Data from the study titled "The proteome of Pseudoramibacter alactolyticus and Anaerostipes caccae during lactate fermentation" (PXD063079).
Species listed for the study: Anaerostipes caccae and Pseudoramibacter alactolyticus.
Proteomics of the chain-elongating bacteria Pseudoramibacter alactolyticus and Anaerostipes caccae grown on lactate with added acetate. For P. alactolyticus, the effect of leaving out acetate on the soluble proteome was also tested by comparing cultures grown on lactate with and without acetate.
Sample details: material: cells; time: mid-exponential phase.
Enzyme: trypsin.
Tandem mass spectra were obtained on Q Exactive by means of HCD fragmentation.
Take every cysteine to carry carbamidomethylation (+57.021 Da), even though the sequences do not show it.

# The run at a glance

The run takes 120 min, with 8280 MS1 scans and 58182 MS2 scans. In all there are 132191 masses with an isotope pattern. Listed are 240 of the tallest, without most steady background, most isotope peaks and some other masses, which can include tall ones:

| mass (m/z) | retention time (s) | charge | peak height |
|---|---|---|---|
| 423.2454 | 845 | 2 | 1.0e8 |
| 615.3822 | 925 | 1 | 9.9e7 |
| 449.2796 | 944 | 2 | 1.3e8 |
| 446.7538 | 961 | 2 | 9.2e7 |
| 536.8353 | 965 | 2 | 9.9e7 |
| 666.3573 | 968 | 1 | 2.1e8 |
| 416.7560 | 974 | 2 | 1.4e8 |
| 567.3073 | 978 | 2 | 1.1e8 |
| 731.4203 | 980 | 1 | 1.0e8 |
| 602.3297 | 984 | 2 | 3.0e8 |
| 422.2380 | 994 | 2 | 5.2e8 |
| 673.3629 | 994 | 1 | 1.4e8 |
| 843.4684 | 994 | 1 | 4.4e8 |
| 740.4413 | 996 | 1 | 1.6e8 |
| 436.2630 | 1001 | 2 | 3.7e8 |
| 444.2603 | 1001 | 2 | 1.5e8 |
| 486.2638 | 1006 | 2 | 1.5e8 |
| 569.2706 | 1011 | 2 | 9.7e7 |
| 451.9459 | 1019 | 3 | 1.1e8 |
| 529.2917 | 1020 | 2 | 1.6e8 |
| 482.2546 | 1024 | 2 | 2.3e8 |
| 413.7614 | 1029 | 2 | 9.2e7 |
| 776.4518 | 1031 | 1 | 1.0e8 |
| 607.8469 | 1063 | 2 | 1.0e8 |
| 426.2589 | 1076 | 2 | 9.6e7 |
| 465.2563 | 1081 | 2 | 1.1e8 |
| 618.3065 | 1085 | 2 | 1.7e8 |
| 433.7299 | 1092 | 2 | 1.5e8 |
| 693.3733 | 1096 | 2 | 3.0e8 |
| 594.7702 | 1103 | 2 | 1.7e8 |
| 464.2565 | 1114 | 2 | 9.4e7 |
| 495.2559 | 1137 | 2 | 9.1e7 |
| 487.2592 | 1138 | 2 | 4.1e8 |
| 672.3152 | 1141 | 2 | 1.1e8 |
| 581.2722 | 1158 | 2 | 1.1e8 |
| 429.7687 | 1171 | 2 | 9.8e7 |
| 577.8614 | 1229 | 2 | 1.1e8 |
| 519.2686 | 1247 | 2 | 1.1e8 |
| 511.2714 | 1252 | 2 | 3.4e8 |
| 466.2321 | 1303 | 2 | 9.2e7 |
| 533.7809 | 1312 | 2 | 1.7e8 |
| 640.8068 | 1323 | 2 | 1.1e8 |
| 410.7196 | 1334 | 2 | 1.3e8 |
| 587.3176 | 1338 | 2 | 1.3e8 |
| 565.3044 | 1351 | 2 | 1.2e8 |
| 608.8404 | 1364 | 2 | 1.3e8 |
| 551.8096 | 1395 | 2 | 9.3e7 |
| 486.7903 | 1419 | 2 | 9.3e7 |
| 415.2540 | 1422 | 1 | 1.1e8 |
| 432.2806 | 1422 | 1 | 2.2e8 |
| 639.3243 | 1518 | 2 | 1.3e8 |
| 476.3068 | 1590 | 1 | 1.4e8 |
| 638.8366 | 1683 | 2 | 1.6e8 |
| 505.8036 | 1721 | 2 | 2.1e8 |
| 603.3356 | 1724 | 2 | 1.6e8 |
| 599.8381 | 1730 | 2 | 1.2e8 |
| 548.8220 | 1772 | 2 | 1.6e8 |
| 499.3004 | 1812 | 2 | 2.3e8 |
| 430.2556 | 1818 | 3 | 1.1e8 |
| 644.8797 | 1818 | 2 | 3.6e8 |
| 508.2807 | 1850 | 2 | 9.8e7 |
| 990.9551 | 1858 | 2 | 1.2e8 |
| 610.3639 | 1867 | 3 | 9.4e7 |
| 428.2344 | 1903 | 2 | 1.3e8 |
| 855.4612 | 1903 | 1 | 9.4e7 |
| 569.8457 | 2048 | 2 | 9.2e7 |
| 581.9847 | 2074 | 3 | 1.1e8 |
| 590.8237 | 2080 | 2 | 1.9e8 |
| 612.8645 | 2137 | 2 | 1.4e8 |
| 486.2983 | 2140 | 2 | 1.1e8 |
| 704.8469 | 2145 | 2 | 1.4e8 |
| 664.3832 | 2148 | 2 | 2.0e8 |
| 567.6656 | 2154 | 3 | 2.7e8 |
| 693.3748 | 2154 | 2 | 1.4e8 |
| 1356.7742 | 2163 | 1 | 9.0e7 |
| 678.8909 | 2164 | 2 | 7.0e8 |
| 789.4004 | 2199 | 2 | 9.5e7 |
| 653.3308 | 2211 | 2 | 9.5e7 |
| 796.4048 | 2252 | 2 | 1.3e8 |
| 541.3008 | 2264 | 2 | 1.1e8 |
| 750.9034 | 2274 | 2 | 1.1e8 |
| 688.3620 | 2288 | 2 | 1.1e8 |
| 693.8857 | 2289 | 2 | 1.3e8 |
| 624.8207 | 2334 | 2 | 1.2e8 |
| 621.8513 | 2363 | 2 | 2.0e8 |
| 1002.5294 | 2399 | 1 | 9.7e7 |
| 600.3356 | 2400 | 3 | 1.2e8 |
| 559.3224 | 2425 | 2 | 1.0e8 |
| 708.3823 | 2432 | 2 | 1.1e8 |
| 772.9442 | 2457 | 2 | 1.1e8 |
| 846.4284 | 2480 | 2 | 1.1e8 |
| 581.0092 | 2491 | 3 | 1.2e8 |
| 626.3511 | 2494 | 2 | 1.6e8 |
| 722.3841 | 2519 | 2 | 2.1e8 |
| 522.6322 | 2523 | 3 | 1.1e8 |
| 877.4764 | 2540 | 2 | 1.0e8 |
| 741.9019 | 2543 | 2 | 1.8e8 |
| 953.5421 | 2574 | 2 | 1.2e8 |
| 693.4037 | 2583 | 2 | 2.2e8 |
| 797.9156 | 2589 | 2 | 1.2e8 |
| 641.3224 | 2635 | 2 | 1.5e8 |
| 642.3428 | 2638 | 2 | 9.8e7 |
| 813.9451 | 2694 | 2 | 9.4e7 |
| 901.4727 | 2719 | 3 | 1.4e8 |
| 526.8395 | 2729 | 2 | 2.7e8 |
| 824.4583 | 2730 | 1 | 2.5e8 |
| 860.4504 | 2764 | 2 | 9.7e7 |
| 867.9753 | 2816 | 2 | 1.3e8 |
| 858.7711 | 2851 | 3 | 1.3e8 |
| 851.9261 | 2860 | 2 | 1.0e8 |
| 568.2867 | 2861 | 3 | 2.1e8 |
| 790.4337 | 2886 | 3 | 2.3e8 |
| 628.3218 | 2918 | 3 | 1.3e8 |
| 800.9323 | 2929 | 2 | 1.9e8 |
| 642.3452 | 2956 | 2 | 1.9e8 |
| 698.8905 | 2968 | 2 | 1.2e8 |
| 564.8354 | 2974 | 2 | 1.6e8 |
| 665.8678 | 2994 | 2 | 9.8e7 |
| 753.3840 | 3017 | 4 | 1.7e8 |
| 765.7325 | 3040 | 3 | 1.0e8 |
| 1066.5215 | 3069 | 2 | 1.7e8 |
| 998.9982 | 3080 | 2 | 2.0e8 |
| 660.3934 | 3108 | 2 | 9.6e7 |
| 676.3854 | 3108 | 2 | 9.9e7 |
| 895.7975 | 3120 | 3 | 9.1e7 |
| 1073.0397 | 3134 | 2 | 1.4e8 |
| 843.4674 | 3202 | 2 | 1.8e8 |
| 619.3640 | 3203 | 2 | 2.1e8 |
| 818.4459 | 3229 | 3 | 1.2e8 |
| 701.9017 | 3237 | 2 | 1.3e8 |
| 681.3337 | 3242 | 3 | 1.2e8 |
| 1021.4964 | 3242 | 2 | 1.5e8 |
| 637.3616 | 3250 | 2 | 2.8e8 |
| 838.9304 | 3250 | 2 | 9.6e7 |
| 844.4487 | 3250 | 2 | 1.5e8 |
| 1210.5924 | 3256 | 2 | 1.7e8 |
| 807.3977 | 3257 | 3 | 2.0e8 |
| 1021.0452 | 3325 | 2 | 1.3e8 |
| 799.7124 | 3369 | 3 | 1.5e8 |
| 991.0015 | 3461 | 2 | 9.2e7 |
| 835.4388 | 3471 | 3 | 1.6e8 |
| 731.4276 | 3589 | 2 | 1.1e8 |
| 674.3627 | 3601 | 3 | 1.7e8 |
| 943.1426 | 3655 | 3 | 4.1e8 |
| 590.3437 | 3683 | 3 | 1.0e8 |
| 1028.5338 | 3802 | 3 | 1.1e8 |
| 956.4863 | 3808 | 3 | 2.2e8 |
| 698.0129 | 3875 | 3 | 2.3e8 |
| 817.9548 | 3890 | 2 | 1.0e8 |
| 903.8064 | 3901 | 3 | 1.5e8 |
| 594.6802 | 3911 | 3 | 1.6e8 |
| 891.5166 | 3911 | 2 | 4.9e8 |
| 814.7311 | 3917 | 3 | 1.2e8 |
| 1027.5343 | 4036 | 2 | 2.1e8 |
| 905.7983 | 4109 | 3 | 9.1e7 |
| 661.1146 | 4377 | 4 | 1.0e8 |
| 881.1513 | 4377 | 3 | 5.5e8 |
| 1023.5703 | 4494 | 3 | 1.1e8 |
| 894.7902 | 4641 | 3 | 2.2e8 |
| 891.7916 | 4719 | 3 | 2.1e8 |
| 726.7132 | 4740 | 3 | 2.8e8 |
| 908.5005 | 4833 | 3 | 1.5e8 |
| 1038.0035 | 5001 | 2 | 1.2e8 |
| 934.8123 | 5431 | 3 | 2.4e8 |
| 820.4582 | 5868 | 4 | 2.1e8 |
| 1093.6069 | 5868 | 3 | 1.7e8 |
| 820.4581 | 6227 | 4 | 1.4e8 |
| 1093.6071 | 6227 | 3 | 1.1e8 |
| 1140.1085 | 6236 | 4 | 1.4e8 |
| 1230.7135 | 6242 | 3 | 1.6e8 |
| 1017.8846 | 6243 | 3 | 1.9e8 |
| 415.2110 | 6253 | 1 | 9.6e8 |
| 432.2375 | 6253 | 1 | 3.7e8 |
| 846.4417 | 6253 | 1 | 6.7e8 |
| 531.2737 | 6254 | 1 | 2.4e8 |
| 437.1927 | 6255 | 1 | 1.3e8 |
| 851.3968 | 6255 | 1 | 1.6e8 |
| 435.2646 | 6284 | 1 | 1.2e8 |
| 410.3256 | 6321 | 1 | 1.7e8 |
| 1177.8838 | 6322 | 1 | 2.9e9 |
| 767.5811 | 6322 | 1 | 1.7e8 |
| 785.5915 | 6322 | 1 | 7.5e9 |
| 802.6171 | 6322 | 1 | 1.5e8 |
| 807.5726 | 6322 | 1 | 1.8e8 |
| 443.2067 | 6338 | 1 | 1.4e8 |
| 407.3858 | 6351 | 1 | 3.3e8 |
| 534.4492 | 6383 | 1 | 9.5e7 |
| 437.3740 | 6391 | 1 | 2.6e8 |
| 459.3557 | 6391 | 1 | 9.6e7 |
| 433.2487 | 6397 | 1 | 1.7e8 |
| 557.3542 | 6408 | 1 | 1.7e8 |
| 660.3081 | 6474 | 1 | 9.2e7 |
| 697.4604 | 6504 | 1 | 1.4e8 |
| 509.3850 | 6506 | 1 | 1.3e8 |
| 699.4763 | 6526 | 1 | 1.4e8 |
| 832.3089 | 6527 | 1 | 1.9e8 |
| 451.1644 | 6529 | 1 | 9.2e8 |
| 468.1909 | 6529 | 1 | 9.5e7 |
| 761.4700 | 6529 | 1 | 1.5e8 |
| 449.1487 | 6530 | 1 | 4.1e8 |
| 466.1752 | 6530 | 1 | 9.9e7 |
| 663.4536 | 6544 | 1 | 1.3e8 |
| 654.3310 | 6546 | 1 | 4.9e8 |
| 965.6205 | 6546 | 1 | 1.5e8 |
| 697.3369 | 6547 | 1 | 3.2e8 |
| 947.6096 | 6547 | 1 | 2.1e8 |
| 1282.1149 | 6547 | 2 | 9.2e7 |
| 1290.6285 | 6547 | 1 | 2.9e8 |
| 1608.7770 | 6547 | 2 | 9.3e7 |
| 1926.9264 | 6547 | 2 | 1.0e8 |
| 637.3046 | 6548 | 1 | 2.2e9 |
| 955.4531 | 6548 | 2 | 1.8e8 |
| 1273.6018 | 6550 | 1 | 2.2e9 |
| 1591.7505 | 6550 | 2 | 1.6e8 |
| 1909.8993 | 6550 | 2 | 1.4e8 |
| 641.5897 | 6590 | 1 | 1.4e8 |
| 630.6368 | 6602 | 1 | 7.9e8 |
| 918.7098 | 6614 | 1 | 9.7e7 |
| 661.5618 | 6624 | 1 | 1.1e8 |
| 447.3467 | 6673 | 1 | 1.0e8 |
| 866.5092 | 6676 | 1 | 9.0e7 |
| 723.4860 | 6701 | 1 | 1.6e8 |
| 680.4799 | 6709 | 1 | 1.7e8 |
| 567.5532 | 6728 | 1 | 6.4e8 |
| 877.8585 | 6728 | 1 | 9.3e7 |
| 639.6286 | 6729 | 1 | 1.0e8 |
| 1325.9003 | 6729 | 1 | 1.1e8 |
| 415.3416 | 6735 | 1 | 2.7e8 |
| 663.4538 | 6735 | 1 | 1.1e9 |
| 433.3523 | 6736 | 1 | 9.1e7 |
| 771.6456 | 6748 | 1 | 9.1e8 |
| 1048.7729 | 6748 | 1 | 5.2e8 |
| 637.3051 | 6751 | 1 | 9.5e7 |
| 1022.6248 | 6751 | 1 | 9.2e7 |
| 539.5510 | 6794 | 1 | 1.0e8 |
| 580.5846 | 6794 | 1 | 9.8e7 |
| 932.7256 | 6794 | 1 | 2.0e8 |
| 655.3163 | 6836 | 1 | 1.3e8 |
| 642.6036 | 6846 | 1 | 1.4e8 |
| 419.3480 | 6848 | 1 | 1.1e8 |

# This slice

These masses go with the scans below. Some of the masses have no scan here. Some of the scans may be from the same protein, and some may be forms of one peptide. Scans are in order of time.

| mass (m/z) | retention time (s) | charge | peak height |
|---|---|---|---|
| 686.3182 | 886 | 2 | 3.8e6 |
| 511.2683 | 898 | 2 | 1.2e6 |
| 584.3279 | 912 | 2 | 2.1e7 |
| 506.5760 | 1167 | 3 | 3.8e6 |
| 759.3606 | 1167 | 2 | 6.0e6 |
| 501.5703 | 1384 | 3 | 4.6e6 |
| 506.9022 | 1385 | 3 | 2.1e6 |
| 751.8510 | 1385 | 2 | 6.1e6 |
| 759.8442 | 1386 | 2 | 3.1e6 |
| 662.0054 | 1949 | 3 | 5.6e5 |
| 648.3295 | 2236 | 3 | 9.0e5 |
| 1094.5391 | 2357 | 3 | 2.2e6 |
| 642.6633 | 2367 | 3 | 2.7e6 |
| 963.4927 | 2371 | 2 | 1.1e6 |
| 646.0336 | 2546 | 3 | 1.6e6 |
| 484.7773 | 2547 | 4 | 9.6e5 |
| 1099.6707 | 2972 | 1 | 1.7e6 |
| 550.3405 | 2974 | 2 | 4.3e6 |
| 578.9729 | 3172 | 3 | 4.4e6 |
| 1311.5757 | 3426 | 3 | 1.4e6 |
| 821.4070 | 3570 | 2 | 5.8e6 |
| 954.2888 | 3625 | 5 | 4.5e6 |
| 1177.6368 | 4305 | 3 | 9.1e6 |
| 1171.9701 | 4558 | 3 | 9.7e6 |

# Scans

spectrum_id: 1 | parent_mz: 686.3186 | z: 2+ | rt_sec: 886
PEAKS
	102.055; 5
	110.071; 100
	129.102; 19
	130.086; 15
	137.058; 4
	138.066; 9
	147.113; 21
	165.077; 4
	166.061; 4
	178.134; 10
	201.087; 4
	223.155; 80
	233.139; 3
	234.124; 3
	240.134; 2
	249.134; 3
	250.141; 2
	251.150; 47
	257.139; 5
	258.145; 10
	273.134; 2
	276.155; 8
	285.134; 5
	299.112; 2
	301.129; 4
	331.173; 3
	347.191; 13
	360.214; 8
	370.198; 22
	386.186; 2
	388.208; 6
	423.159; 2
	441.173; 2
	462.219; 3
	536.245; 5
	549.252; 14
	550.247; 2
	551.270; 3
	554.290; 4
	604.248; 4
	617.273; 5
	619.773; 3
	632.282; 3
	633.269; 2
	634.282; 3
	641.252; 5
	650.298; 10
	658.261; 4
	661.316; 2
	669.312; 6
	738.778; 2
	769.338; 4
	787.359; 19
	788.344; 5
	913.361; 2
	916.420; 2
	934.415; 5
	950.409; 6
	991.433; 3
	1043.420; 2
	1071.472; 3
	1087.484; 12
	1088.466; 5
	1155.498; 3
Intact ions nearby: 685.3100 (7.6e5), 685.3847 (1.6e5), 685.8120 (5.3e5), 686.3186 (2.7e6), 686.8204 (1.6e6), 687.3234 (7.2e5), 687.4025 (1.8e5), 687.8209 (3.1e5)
Assignments: none
Best hit: not identified

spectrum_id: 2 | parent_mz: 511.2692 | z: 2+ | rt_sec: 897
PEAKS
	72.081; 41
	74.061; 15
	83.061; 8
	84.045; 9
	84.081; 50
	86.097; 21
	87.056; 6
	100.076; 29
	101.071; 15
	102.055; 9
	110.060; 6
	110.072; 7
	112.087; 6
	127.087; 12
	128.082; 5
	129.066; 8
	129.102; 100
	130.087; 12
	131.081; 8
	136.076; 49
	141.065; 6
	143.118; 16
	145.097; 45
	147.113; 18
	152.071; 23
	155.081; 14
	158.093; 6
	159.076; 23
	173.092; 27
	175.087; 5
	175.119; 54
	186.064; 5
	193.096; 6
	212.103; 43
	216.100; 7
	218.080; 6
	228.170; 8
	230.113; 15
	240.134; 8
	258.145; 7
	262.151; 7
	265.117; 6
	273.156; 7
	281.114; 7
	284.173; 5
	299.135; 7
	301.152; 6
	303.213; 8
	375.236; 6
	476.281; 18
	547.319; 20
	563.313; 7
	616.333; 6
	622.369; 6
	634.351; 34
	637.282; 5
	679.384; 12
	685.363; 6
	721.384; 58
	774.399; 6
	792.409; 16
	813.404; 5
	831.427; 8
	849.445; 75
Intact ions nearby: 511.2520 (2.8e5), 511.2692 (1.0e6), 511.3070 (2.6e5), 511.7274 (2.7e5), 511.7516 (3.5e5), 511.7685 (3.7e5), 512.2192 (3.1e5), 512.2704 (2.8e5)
Assignments: 175.119 [y1], 262.151 [y2], 375.236 [y3], 476.281 [y4], 547.319 [y5], 634.351 [y6], 721.384 [y7], 849.445 [y9], 173.092 [b2], 230.113 [b3], 301.152 [b4], 158.093 [y1-NH3], 831.427 [y9-H2O], 155.081 [b2-H2O], 212.103 [b3-H2O], 145.097 [a2], 273.156 [a4], 101.071 [internal-GA-CO], 129.066 [internal-GA], 131.081 [internal-TG-CO], 141.065 [internal-TG-H2O], 159.076 [internal-TG], 216.100 [internal-GAS], 74.061 [immonium T], 86.097 [immonium L/I], 112.087 [immonium R-NH3]
Best hit: ATGASSATISR
Est. probability: 0.99

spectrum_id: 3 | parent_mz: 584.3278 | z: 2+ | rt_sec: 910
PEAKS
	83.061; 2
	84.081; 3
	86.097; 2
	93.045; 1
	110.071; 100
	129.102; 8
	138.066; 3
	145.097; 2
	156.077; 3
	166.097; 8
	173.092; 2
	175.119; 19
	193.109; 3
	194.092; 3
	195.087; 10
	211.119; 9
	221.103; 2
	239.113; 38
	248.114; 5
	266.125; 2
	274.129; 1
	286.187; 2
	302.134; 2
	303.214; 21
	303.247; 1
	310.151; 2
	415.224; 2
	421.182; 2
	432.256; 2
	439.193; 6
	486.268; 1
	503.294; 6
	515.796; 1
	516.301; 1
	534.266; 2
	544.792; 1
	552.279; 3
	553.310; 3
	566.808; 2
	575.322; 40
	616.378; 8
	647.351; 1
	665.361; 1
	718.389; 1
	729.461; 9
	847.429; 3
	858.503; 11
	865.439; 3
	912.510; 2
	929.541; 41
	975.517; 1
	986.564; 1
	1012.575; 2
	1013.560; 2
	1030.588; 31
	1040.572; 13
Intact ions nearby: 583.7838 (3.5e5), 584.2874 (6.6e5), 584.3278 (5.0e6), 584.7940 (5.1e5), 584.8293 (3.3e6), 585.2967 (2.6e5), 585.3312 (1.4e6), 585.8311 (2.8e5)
Assignments: 175.119 [y1], 303.214 [y2], 432.256 [y3], 503.294 [y4], 616.378 [y5], 729.461 [y6], 858.503 [y7], 929.541 [y8], 1030.588 [y9], 515.796 [y9++], 239.113 [b2], 310.151 [b3], 439.193 [b4], 552.279 [b5], 665.361 [b6], 865.439 [b8], 286.187 [y2-NH3], 486.268 [y4-NH3], 912.510 [y8-NH3], 1012.575 [y9-H2O], 1013.560 [y9-NH3], 221.103 [b2-H2O], 421.182 [b4-H2O], 534.266 [b5-H2O], 647.351 [b6-H2O], 718.389 [b7-H2O], 847.429 [b8-H2O], 975.517 [b9-H2O], 211.119 [a2], 575.322 [precursor-H2O++], 145.097 [internal-TA-CO], 173.092 [internal-TA], 302.134 [internal-TAE], 84.081 [immonium K-NH3], 86.097 [immonium L/I], 110.071 [immonium H], 516.301 [y9++ 13C]
Best hit: HTAEIIAEKR
Est. probability: 0.99

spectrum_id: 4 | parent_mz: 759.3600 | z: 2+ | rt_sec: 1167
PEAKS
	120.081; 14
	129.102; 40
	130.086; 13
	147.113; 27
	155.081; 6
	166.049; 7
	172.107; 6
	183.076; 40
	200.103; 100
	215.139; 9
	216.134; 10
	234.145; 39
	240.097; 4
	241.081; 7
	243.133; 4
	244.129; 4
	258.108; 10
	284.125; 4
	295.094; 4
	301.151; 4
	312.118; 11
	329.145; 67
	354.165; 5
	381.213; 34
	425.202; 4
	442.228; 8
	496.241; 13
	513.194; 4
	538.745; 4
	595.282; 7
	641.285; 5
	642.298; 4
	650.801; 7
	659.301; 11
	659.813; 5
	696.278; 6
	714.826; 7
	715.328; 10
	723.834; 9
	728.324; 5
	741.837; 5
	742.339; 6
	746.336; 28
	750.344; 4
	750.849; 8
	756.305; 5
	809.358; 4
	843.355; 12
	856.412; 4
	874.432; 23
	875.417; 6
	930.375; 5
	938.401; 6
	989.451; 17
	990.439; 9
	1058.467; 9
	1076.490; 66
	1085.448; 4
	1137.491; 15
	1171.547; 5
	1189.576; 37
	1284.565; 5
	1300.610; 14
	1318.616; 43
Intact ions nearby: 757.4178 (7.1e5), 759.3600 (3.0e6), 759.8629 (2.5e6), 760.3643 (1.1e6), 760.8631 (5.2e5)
Assignments: 147.113 [y1], 234.145 [y2], 381.213 [y3], 496.241 [y4], 659.301 [y5], 746.336 [y6], 874.432 [y7], 989.451 [y8], 1076.490 [y9], 538.745 [y9++], 1189.576 [y10], 595.282 [y10++], 1318.616 [y11], 659.813 [y11++], 723.834 [y12++], 200.103 [b2], 329.145 [b3], 442.228 [b4], 1137.491 [b10], 1284.565 [b11], 129.102 [y1-H2O], 130.086 [y1-NH3], 216.134 [y2-H2O], 641.285 [y5-H2O], 728.324 [y6-H2O], 856.412 [y7-H2O], 1058.467 [y9-H2O], 1171.547 [y10-H2O], 1300.610 [y11-H2O], 650.801 [y11-H2O++], 714.826 [y12-H2O++], 715.328 [y12-NH3++], 183.076 [b2-NH3], 312.118 [b3-NH3], 425.202 [b4-NH3], 172.107 [a2], 301.151 [a3], 750.344 [precursor-H2O++], 750.849 [precursor-NH3++], 215.139 [internal-EL-CO], 240.097 [internal-QE-H2O], 243.133 [internal-EL], 244.129 [internal-DK], 258.108 [internal-QE], 513.194 [internal-SYDF], 120.081 [immonium F]
Best hit: AQELSDKSYDFSK
Est. probability: 0.99

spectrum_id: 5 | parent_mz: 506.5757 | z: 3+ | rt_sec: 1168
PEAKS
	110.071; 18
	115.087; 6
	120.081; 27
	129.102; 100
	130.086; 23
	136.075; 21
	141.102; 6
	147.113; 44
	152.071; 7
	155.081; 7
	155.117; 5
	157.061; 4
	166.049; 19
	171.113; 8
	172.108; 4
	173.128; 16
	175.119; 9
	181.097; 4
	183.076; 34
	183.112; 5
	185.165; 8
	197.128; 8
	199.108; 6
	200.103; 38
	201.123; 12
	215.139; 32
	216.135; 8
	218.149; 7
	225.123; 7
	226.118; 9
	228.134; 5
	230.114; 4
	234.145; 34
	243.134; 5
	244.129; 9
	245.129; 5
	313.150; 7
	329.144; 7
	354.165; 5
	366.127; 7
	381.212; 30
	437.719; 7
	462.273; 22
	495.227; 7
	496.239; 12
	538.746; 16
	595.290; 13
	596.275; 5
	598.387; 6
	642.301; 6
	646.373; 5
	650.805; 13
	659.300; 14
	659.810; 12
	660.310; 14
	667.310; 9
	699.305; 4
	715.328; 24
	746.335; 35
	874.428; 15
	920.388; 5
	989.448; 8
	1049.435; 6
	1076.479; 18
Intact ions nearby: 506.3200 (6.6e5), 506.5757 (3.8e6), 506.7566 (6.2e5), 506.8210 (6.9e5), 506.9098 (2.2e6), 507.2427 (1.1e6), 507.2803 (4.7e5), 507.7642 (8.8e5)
The same neutral mass as scan 4, at another charge and at about the same time. Recurring here: scan 4's y5, y6, y7, y8, y9, y9++, y10++ and y11++.
Assignments: 147.113 [y1], 234.145 [y2], 381.212 [y3], 496.239 [y4], 659.300 [y5], 746.335 [y6], 874.428 [y7], 437.719 [y7++], 989.448 [y8], 495.227 [y8++], 1076.479 [y9], 538.746 [y9++], 595.290 [y10++], 659.810 [y11++], 200.103 [b2], 329.144 [b3], 129.102 [y1-H2O], 130.086 [y1-NH3], 216.135 [y2-H2O], 650.805 [y11-H2O++], 715.328 [y12-NH3++], 183.076 [b2-NH3], 172.108 [a2], 173.128 [internal-LS-CO], 183.112 [internal-LS-H2O], 201.123 [internal-LS], 215.139 [internal-EL-CO], 225.123 [internal-EL-H2O], 243.134 [internal-EL], 244.129 [internal-DK], 366.127 [internal-SYD], 120.081 [immonium F], 136.075 [immonium Y], 660.310 [y11++ 13C]
Best hit: AQELSDKSYDFSK
Est. probability: 0.99

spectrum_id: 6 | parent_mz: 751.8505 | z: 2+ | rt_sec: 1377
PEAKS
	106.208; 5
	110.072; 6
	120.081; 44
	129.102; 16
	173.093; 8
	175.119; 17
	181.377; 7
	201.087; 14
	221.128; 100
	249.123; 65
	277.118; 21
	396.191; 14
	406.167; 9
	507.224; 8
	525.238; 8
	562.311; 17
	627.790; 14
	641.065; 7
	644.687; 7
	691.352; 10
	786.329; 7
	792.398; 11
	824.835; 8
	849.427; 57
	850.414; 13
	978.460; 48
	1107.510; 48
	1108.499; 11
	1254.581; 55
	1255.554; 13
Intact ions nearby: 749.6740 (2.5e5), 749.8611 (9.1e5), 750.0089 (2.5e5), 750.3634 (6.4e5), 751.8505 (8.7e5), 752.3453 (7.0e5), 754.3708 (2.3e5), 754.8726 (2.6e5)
Assignments: 175.119 [y1], 562.311 [y4], 691.352 [y5], 792.398 [y6], 849.427 [y7], 978.460 [y8], 1107.510 [y9], 1254.581 [y10], 627.790 [y10++], 249.123 [b2], 396.191 [b3], 525.238 [b4], 507.224 [b4-H2O], 221.128 [a2], 277.118 [internal-FE], 120.081 [immonium F]
Best hit: TFFEEGTEMQKR
Est. probability: 0.99

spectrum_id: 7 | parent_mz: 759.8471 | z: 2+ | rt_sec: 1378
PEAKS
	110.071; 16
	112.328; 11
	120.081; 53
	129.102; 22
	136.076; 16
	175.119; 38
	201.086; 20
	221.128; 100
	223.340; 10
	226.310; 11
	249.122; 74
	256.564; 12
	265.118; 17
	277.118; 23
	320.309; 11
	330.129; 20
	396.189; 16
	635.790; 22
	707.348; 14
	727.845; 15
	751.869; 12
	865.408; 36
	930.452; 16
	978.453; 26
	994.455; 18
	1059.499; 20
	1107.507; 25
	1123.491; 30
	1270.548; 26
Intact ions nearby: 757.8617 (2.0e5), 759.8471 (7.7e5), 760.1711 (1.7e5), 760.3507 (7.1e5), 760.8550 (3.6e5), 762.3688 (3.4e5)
Against scan 6, this peptide measures about 15.99 Da heavier. The peaks in common include that scan's b2, b3 and y1. Shifted by that mass: scan 6's y5 to 707.348, y7 to 865.408, y8 to 994.455, y9 to 1123.491, y10 to 1270.548.
Assignments: 175.119 [y1], 707.348 [y5], 865.408 [y7], 994.455 [y8], 1123.491 [y9], 1270.548 [y10], 635.790 [y10++], 249.122 [b2], 396.189 [b3], 930.452 [y8-CH4SO], 1059.499 [y9-CH4SO], 221.128 [a2], 727.845 [precursor-CH4SO++], 277.118 [internal-FE], 120.081 [immonium F]
Best hit: TFFEEGTEM(ox)QKR
Est. probability: 0.99

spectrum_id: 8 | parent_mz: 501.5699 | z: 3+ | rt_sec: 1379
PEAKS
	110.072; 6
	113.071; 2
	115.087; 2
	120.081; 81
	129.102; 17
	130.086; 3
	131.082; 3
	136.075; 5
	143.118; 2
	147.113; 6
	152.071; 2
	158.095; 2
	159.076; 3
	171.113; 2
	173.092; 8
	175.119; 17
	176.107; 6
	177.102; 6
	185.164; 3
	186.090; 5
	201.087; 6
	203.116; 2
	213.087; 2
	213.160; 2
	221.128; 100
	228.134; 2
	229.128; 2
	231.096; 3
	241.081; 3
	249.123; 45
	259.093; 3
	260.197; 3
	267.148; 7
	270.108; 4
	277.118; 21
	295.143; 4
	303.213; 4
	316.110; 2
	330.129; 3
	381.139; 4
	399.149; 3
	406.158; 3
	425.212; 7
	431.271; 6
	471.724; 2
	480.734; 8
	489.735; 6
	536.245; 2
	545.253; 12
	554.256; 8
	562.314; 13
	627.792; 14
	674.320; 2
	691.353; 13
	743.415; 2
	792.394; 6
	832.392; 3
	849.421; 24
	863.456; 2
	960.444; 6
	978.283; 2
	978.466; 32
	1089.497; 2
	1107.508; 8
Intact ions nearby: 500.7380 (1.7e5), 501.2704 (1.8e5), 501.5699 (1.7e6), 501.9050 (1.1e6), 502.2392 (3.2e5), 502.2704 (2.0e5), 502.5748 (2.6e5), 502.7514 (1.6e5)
Same neutral mass as scan 6, at another charge and at about the same time. The peaks in common include that scan's y1, y4, y5, y6, y7, y8, y9 and y10++.
Assignments: 175.119 [y1], 303.213 [y2], 431.271 [y3], 562.314 [y4], 691.353 [y5], 792.394 [y6], 849.421 [y7], 425.212 [y7++], 978.466 [y8], 489.735 [y8++], 1107.508 [y9], 554.256 [y9++], 627.792 [y10++], 249.123 [b2], 158.095 [y1-NH3], 674.320 [y5-NH3], 832.392 [y7-NH3], 960.444 [y8-H2O], 480.734 [y8-H2O++], 1089.497 [y9-H2O], 545.253 [y9-H2O++], 221.128 [a2], 131.082 [internal-GT-CO], 159.076 [internal-GT], 213.087 [internal-TE-H2O], 231.096 [internal-TE], 241.081 [internal-EE-H2O], 259.093 [internal-EE], 267.148 [internal-FF-CO], 277.118 [internal-FE], 295.143 [internal-FF], 316.110 [internal-EEG], 406.158 [internal-FEE], 120.081 [immonium F]
Best hit: TFFEEGTEMQKR
Est. probability: 0.99

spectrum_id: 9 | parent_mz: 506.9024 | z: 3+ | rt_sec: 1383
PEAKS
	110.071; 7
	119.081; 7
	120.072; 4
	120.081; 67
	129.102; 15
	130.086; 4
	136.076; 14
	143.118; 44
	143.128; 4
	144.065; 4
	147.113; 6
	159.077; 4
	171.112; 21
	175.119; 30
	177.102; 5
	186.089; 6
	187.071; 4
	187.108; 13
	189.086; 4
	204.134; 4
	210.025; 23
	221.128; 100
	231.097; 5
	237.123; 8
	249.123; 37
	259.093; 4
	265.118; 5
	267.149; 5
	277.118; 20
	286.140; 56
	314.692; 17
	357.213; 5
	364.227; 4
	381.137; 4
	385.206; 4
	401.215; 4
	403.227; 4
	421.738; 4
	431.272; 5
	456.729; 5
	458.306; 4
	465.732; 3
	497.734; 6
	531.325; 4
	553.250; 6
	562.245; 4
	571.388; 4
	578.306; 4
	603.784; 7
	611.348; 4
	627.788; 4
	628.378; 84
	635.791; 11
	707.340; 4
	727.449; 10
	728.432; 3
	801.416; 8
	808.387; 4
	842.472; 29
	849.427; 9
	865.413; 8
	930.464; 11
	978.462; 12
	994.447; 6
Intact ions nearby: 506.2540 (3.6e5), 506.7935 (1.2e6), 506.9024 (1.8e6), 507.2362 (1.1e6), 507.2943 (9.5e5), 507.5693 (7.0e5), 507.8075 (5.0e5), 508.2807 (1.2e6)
The same neutral mass as scan 7, in a different charge state and at about the same time. Recurring here: scan 7's b2, y1, y5, y7, y8 and y10++.
Assignments: 175.119 [y1], 431.272 [y3], 578.306 [y4], 707.340 [y5], 808.387 [y6], 865.413 [y7], 994.447 [y8], 497.734 [y8++], 562.245 [y9++], 635.791 [y10++], 249.123 [b2], 801.416 [y7-CH4SO], 930.464 [y8-CH4SO], 465.732 [y8-CH4SO++], 553.250 [y9-H2O++], 221.128 [a2], 120.081 [immonium F]
Best hit: TFFEEGTEM(ox)QKR
Est. probability: 0.99

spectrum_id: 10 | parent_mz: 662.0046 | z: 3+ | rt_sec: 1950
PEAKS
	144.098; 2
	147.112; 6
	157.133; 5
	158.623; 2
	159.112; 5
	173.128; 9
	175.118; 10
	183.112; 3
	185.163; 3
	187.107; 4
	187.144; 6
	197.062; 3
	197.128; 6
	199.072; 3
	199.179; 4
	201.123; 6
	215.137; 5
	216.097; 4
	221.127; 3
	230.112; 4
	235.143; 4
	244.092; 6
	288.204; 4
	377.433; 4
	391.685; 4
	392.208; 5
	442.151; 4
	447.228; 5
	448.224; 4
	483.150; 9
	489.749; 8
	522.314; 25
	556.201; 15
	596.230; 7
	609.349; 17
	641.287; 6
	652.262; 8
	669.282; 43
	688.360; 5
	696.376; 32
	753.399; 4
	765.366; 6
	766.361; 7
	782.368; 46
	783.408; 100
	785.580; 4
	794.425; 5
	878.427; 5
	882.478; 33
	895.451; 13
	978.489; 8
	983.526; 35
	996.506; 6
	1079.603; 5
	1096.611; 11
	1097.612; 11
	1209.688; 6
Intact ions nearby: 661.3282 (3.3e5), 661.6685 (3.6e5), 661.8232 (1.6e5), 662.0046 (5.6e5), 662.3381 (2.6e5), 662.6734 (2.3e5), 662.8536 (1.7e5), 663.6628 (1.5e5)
Assignments: 175.118 [y1], 288.204 [y2], 522.314 [y4], 609.349 [y5], 696.376 [y6], 783.408 [y7], 392.208 [y7++], 882.478 [y8], 983.526 [y9], 1096.611 [y10], 1209.688 [y11], 159.112 [internal-VS-CO], 173.128 [internal-TV-CO], 183.112 [internal-TV-H2O], 187.107 [internal-VS], 187.144 [internal-LT-CO], 197.128 [internal-LT-H2O], 201.123 [internal-TV], 215.137 [internal-LT], 216.097 [internal-NE-CO], 244.092 [internal-NE], 1097.612 [y10 13C]
Best hit: (ac)-M(ox)DNENLLLTVSSSPHIR
Est. probability: 0.90

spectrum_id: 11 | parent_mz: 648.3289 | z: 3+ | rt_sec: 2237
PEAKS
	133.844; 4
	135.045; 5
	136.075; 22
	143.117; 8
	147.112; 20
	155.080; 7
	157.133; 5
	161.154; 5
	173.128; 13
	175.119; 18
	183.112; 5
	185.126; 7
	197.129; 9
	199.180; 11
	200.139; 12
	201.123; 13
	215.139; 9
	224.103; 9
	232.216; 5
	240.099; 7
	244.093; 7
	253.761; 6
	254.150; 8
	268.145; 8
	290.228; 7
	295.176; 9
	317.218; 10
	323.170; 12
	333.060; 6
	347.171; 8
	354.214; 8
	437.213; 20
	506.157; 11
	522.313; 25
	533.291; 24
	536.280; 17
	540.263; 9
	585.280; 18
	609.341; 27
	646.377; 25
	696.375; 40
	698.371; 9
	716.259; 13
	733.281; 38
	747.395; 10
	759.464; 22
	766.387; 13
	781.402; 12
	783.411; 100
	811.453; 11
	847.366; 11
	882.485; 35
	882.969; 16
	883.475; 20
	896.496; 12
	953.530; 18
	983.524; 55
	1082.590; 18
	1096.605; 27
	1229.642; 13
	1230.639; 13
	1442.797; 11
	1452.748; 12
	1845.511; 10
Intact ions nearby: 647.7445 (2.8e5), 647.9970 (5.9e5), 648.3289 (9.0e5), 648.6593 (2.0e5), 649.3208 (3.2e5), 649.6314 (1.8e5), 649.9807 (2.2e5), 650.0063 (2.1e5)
Assignments: 175.119 [y1], 522.313 [y4], 609.341 [y5], 696.375 [y6], 783.411 [y7], 882.485 [y8], 983.524 [y9], 1096.605 [y10], 506.157 [b4], 733.281 [b6], 766.387 [y7-NH3], 716.259 [b6-NH3], 173.128 [internal-TV-CO], 183.112 [internal-TV-H2O], 197.129 [internal-LT-H2O], 201.123 [internal-TV], 215.139 [internal-LT], 244.093 [internal-NE]
Best hit: M(ox)DNENLLLTVSSSPHIR selected as M+1
Est. probability: 0.99

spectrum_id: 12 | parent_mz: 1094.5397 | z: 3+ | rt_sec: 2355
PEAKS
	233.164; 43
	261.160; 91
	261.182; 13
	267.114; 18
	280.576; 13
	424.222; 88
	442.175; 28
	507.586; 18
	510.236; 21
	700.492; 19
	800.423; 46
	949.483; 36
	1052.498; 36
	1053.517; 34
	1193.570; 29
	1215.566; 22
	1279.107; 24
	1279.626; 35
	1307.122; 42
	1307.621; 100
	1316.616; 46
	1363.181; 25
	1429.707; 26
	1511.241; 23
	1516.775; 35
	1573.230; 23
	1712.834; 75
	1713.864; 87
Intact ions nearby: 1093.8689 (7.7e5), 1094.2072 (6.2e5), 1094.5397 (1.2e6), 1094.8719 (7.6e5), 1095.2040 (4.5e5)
Assignments: 800.423 [y6], 1052.498 [y8], 1215.566 [y9], 1316.616 [y10], 1712.834 [y14], 949.483 [y16++], 1363.181 [y25++], 261.160 [b2], 424.222 [b3], 233.164 [a2]
Best hit: LFYMLGGLADEGDGKPVTVTYHDSCHLKR selected as M+2
Est. probability: 0.90

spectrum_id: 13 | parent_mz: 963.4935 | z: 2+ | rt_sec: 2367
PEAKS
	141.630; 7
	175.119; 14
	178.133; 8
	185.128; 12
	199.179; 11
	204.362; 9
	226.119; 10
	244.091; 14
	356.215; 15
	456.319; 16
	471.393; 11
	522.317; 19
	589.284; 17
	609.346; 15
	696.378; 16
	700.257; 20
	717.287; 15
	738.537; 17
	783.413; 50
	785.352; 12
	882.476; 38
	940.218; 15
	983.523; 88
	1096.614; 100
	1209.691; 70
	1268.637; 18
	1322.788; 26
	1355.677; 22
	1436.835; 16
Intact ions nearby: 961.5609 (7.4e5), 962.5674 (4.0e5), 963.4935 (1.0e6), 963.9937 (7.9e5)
Compared with scan 10, this peptide measures about 58.02 Da lighter. Recurring here: that scan's y4, y5, y6, y7, y8, y9, y10 and y11.
Assignments: 175.119 [y1], 522.317 [y4], 609.346 [y5], 696.378 [y6], 783.413 [y7], 882.476 [y8], 983.523 [y9], 1096.614 [y10], 1209.691 [y11], 1322.788 [y12], 1436.835 [y13], 717.287 [b6], 700.257 [b6-NH3], 244.091 [internal-NE]
Best hit: MDNENLLLTVSSSPHIR
Est. probability: 0.99

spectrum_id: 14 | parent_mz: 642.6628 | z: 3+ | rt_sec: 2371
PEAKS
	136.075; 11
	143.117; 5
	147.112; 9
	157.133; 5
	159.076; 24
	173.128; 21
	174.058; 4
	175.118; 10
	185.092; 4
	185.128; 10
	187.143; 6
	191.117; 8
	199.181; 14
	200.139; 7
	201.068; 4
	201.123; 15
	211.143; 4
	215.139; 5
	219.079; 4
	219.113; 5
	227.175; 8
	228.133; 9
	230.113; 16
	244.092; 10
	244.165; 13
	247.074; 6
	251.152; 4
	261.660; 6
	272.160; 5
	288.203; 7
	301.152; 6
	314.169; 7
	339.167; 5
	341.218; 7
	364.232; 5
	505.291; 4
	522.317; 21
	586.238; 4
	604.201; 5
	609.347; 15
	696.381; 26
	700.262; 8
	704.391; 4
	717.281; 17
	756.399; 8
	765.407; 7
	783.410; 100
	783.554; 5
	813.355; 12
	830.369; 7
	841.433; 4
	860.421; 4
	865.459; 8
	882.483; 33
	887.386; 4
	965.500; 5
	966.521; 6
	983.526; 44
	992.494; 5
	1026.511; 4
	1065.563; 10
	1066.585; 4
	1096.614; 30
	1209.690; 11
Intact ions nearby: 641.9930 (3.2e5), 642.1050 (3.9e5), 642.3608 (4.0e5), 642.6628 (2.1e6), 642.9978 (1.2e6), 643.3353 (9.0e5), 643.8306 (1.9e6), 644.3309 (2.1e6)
Same neutral mass as scan 13, at another charge and at about the same time. Shared peaks include that scan's y4, y5, y6, y7, y8, y9, y10 and y11.
Assignments: 175.118 [y1], 288.203 [y2], 522.317 [y4], 261.660 [y4++], 609.347 [y5], 696.381 [y6], 783.410 [y7], 882.483 [y8], 983.526 [y9], 1096.614 [y10], 1209.690 [y11], 247.074 [b2], 604.201 [b5], 717.281 [b6], 830.369 [b7], 505.291 [y4-NH3], 765.407 [y7-H2O], 865.459 [y8-NH3], 965.500 [y9-H2O], 700.262 [b6-NH3], 813.355 [b7-NH3], 219.079 [a2], 173.128 [internal-TV-CO], 185.092 [internal-SP], 187.143 [internal-LT-CO], 199.181 [internal-LL-CO], 200.139 [internal-NL-CO], 201.123 [internal-TV], 215.139 [internal-LT], 227.175 [internal-LL], 228.133 [internal-NL], 244.092 [internal-NE], 251.152 [internal-HI], 341.218 [internal-NLL]
Best hit: MDNENLLLTVSSSPHIR
Est. probability: 0.99

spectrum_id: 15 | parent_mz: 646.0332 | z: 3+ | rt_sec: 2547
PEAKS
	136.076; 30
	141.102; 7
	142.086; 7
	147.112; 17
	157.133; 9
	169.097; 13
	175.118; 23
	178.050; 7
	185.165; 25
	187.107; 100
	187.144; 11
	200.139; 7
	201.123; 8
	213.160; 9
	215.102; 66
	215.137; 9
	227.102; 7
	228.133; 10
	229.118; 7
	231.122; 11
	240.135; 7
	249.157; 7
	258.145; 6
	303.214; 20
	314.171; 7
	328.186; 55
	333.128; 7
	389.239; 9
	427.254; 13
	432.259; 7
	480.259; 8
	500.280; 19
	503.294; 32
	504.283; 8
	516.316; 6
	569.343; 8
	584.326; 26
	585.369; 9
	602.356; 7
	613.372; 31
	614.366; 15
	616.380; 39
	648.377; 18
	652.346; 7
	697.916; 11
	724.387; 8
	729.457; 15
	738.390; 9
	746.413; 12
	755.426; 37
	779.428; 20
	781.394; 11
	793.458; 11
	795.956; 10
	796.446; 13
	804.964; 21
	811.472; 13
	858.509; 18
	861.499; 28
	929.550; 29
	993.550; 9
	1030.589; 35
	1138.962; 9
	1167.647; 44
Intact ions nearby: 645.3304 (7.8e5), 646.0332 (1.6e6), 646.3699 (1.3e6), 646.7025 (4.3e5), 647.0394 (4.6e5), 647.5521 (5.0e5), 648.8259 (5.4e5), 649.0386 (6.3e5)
Against scan 3, this peptide measures about 768.44 Da heavier. Shared peaks include scan 3's y2, y3, y4, y5, y6, y7, y8 and y9.
Assignments: 175.118 [y1], 303.214 [y2], 432.259 [y3], 503.294 [y4], 616.380 [y5], 729.457 [y6], 858.509 [y7], 929.550 [y8], 1030.589 [y9], 1167.647 [y10], 584.326 [y10++], 648.377 [y11++], 697.916 [y12++], 755.426 [y13++], 804.964 [y14++], 861.499 [y15++], 215.102 [b2], 328.186 [b3], 427.254 [b4], 504.283 [b9++], 746.413 [y13-H2O++], 795.956 [y14-H2O++], 796.446 [y14-NH3++], 652.346 [b12-NH3++], 187.107 [a2], 185.165 [internal-VL-CO], 213.160 [internal-VL], 240.135 [internal-EK-H2O], 258.145 [internal-EK], 314.171 [internal-VDV], 480.259 [internal-DVKH]
Best hit: DVLVDVKHTAEIIAEKR
Est. probability: 0.99

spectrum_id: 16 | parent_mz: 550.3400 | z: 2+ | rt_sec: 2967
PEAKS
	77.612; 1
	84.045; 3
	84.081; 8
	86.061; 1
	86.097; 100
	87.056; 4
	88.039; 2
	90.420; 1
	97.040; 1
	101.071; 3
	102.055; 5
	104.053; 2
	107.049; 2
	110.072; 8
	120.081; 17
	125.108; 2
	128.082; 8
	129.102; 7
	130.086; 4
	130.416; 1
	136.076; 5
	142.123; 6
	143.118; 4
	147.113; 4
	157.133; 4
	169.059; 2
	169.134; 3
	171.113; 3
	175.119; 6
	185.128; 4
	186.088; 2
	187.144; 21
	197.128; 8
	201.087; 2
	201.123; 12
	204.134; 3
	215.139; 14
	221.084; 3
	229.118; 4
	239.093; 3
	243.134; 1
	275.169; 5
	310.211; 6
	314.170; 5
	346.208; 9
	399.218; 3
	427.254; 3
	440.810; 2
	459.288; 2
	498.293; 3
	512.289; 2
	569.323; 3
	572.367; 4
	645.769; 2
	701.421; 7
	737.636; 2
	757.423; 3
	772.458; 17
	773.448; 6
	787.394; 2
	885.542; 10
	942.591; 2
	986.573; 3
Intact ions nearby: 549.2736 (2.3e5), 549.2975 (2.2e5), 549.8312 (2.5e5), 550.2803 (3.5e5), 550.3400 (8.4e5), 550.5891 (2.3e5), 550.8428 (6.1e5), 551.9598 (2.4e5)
Assignments: 147.113 [y1], 204.134 [y2], 275.169 [y3], 346.208 [y4], 459.288 [y5], 572.367 [y6], 701.421 [y7], 772.458 [y8], 885.542 [y9], 986.573 [y10], 215.139 [b2], 129.102 [y1-H2O], 130.086 [y1-NH3], 197.128 [b2-H2O], 310.211 [b3-H2O], 187.144 [a2], 157.133 [internal-IA-CO], 185.128 [internal-IA], 201.087 [internal-AE], 243.134 [internal-EL], 314.170 [internal-IAE], 427.254 [internal-IAEL], 84.045 [immonium E-H2O], 84.081 [immonium K-NH3], 86.097 [immonium L/I], 102.055 [immonium E]
Best hit: LTIAELLAAGK
Est. probability: 0.99

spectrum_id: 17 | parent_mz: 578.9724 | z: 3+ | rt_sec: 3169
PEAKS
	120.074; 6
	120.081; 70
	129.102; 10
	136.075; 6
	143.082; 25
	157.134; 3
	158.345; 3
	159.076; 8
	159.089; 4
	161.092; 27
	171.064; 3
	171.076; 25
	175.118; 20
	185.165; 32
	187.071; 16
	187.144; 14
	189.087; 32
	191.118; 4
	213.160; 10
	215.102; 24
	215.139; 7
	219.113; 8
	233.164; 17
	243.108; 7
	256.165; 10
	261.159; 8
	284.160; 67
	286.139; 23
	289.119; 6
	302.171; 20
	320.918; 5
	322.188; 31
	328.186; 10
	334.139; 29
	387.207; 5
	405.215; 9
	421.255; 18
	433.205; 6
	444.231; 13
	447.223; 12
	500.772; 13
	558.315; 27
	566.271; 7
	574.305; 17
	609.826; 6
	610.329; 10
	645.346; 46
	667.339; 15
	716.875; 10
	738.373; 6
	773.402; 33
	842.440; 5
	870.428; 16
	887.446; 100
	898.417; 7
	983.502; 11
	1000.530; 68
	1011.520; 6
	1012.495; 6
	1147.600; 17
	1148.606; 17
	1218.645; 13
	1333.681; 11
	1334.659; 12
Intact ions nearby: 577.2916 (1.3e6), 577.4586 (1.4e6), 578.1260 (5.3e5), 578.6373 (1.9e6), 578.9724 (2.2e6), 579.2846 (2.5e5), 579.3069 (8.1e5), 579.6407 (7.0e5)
Assignments: none
Best hit: unassigned

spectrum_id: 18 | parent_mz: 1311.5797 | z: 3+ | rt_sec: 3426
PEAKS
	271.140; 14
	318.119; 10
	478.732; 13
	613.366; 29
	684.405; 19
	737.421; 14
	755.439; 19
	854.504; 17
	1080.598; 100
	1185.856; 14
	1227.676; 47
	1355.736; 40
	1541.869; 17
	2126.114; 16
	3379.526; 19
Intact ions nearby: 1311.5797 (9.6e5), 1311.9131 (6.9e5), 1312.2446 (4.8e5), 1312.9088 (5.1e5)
Assignments: 613.366 [y5], 684.405 [y6], 755.439 [y7], 854.504 [y8], 1080.598 [y10], 1227.676 [y11], 1355.736 [y12], 271.140 [b3], 737.421 [y7-H2O]
Best hit: GVNFKEMEECDYCCGFGGSYSVQFPEVAAPLVER selected as M+1
Est. probability: 0.60
Lower-ranked matches: something unlisted (0.40)

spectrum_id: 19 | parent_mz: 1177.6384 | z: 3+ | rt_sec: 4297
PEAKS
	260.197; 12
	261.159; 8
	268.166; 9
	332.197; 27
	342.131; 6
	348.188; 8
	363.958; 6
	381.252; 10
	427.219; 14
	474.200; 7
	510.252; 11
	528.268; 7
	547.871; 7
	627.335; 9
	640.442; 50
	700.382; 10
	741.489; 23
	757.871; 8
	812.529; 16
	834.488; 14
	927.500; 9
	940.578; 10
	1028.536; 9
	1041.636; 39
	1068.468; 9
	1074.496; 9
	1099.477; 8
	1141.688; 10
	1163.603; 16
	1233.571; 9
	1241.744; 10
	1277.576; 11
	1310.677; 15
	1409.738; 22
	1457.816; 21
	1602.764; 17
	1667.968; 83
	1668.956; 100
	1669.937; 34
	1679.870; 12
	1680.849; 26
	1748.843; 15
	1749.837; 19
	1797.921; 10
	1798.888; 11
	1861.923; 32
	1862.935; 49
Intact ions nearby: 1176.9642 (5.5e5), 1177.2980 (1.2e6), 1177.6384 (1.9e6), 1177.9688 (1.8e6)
Assignments: 260.197 [y2], 640.442 [y6], 741.489 [y7], 812.529 [y8], 940.578 [y9], 1041.636 [y10], 1241.744 [y12], 1457.816 [y14], 1667.968 [y16], 834.488 [y16++], 332.197 [b3], 1748.843 [b16], 1861.923 [b17], 1797.921 [b17-CH4SO], 261.159 [internal-FL], 268.166 [internal-PLG], 381.252 [internal-PLGI], 427.219 [internal-PLTD], 528.268 [internal-PLTDT], 627.335 [internal-PLTDTV], 1749.837 [b16 13C], 1862.935 [b17 13C]
Best hit: AFLLASWPTHM(ox)TGTAFIPLTDTVTQATPLGILK selected as M+2
Est. probability: 0.60
Lower-ranked matches: AFLLASW(ox)PTHMTGTAFIPLTDTVTQATPLGILK selected as M+2 (0.15); AFLLASWPTH(ox)MTGTAFIPLTDTVTQATPLGILK selected as M+2 (0.10); AFLLASWP(ox)THMTGTAFIPLTDTVTQATPLGILK selected as M+2 (0.05)

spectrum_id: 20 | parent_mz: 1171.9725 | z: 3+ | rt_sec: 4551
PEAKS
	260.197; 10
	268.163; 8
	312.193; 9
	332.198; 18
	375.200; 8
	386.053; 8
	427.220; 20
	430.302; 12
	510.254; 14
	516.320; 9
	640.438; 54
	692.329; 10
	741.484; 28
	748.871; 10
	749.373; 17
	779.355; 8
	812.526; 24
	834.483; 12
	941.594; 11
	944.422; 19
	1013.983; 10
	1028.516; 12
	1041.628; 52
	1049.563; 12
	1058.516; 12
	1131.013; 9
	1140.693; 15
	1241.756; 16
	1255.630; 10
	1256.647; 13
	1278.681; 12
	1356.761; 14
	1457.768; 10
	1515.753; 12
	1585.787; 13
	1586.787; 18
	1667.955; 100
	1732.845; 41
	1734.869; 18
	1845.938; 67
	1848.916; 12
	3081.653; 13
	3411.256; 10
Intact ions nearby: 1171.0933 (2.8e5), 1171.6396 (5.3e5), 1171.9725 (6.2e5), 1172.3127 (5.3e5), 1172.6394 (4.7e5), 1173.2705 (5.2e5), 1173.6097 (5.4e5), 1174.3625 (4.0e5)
Assignments: 260.197 [y2], 430.302 [y4], 640.438 [y6], 741.484 [y7], 812.526 [y8], 1041.628 [y10], 1140.693 [y11], 1241.756 [y12], 1356.761 [y13], 1667.955 [y16], 834.483 [y16++], 332.198 [b3], 516.320 [b5], 1255.630 [b11], 1585.787 [b15], 1732.845 [b16], 1845.938 [b17], 748.871 [b14-H2O++], 268.163 [internal-PLG], 312.193 [internal-PLT], 427.220 [internal-PLTD], 749.373 [b14-H2O++ 13C], 1586.787 [b15 13C]
Best hit: AFLLASWPTHMTGTAFIPLTDTVTQATPLGILK selected as M+1
Est. probability: 0.90

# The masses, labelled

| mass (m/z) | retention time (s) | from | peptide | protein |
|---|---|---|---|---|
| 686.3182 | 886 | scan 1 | unlabelled | - |
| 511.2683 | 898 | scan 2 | ATGASSATISR | TrpR family protein YerC/YecD (E6MDH3) |
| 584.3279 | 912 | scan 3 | HTAEIIAEKR | Putative iron-sulfur cluster-binding protein (E6MKD7) |
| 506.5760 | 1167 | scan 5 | AQELSDKSYDFSK | Putative iron-sulfur cluster-binding protein (E6MKD7) |
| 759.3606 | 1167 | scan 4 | AQELSDKSYDFSK | Putative iron-sulfur cluster-binding protein (E6MKD7) |
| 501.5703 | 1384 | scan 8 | TFFEEGTEMQKR | Putative iron-sulfur cluster-binding protein (E6MKD7) |
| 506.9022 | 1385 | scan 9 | TFFEEGTEM(ox)QKR | Putative iron-sulfur cluster-binding protein (E6MKD7) |
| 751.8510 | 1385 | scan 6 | TFFEEGTEMQKR | Putative iron-sulfur cluster-binding protein (E6MKD7) |
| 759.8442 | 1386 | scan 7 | TFFEEGTEM(ox)QKR | Putative iron-sulfur cluster-binding protein (E6MKD7) |
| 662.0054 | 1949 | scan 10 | (ac)-M(ox)DNENLLLTVSSSPHIR | rnfD |
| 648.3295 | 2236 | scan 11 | M(ox)DNENLLLTVSSSPHIR selected as M+1 | rnfD |
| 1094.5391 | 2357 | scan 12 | LFYMLGGLADEGDGKPVTVTYHDSCHLKR selected as M+2 | Putative iron-sulfur cluster-binding protein (E6MKD7) |
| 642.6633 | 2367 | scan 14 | MDNENLLLTVSSSPHIR | rnfD |
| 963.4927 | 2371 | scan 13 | MDNENLLLTVSSSPHIR | rnfD |
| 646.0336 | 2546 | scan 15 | DVLVDVKHTAEIIAEKR | Putative iron-sulfur cluster-binding protein (E6MKD7) |
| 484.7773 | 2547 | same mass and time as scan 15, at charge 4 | DVLVDVKHTAEIIAEKR | Putative iron-sulfur cluster-binding protein (E6MKD7) |
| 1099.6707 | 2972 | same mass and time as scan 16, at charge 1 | LTIAELLAAGK | TrpR family protein YerC/YecD (E6MDH3) |
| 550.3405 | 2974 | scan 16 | LTIAELLAAGK | TrpR family protein YerC/YecD (E6MDH3) |
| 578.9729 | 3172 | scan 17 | unlabelled | - |
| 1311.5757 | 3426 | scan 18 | GVNFKEMEECDYCCGFGGSYSVQFPEVAAPLVER selected as M+1 (uncertain) | Putative iron-sulfur cluster-binding protein (E6MKD7), if the peptide is right |
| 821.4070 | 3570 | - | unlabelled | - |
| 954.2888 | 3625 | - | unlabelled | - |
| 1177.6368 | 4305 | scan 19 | AFLLASWPTHM(ox)TGTAFIPLTDTVTQATPLGILK selected as M+2 (site uncertain) | rnfD |
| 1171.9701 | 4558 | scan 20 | AFLLASWPTHMTGTAFIPLTDTVTQATPLGILK selected as M+1 | rnfD |

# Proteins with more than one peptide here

- Scans 2 and 16: 2 peptides of TrpR family protein YerC/YecD (HMP0721_0055, E6MDH3). These scans cover residues 41-51 and 59-69 of its 94 residues.
- Scans 3, 4, 5, 6, 7, 8, 9, 12 and 15: 5 peptides of Putative iron-sulfur cluster-binding protein (HMP0721_2473, E6MKD7). These scans cover residues 570-623 and 705-721 of its 724 residues. Scan 18 may belong here too.
- Scans 10, 11, 13, 14, 19 and 20: 2 peptides of Ion-translocating oxidoreductase complex subunit D (rnfD, E6MFT1). These scans cover residues 1-17 and 132-164 of its 327 residues.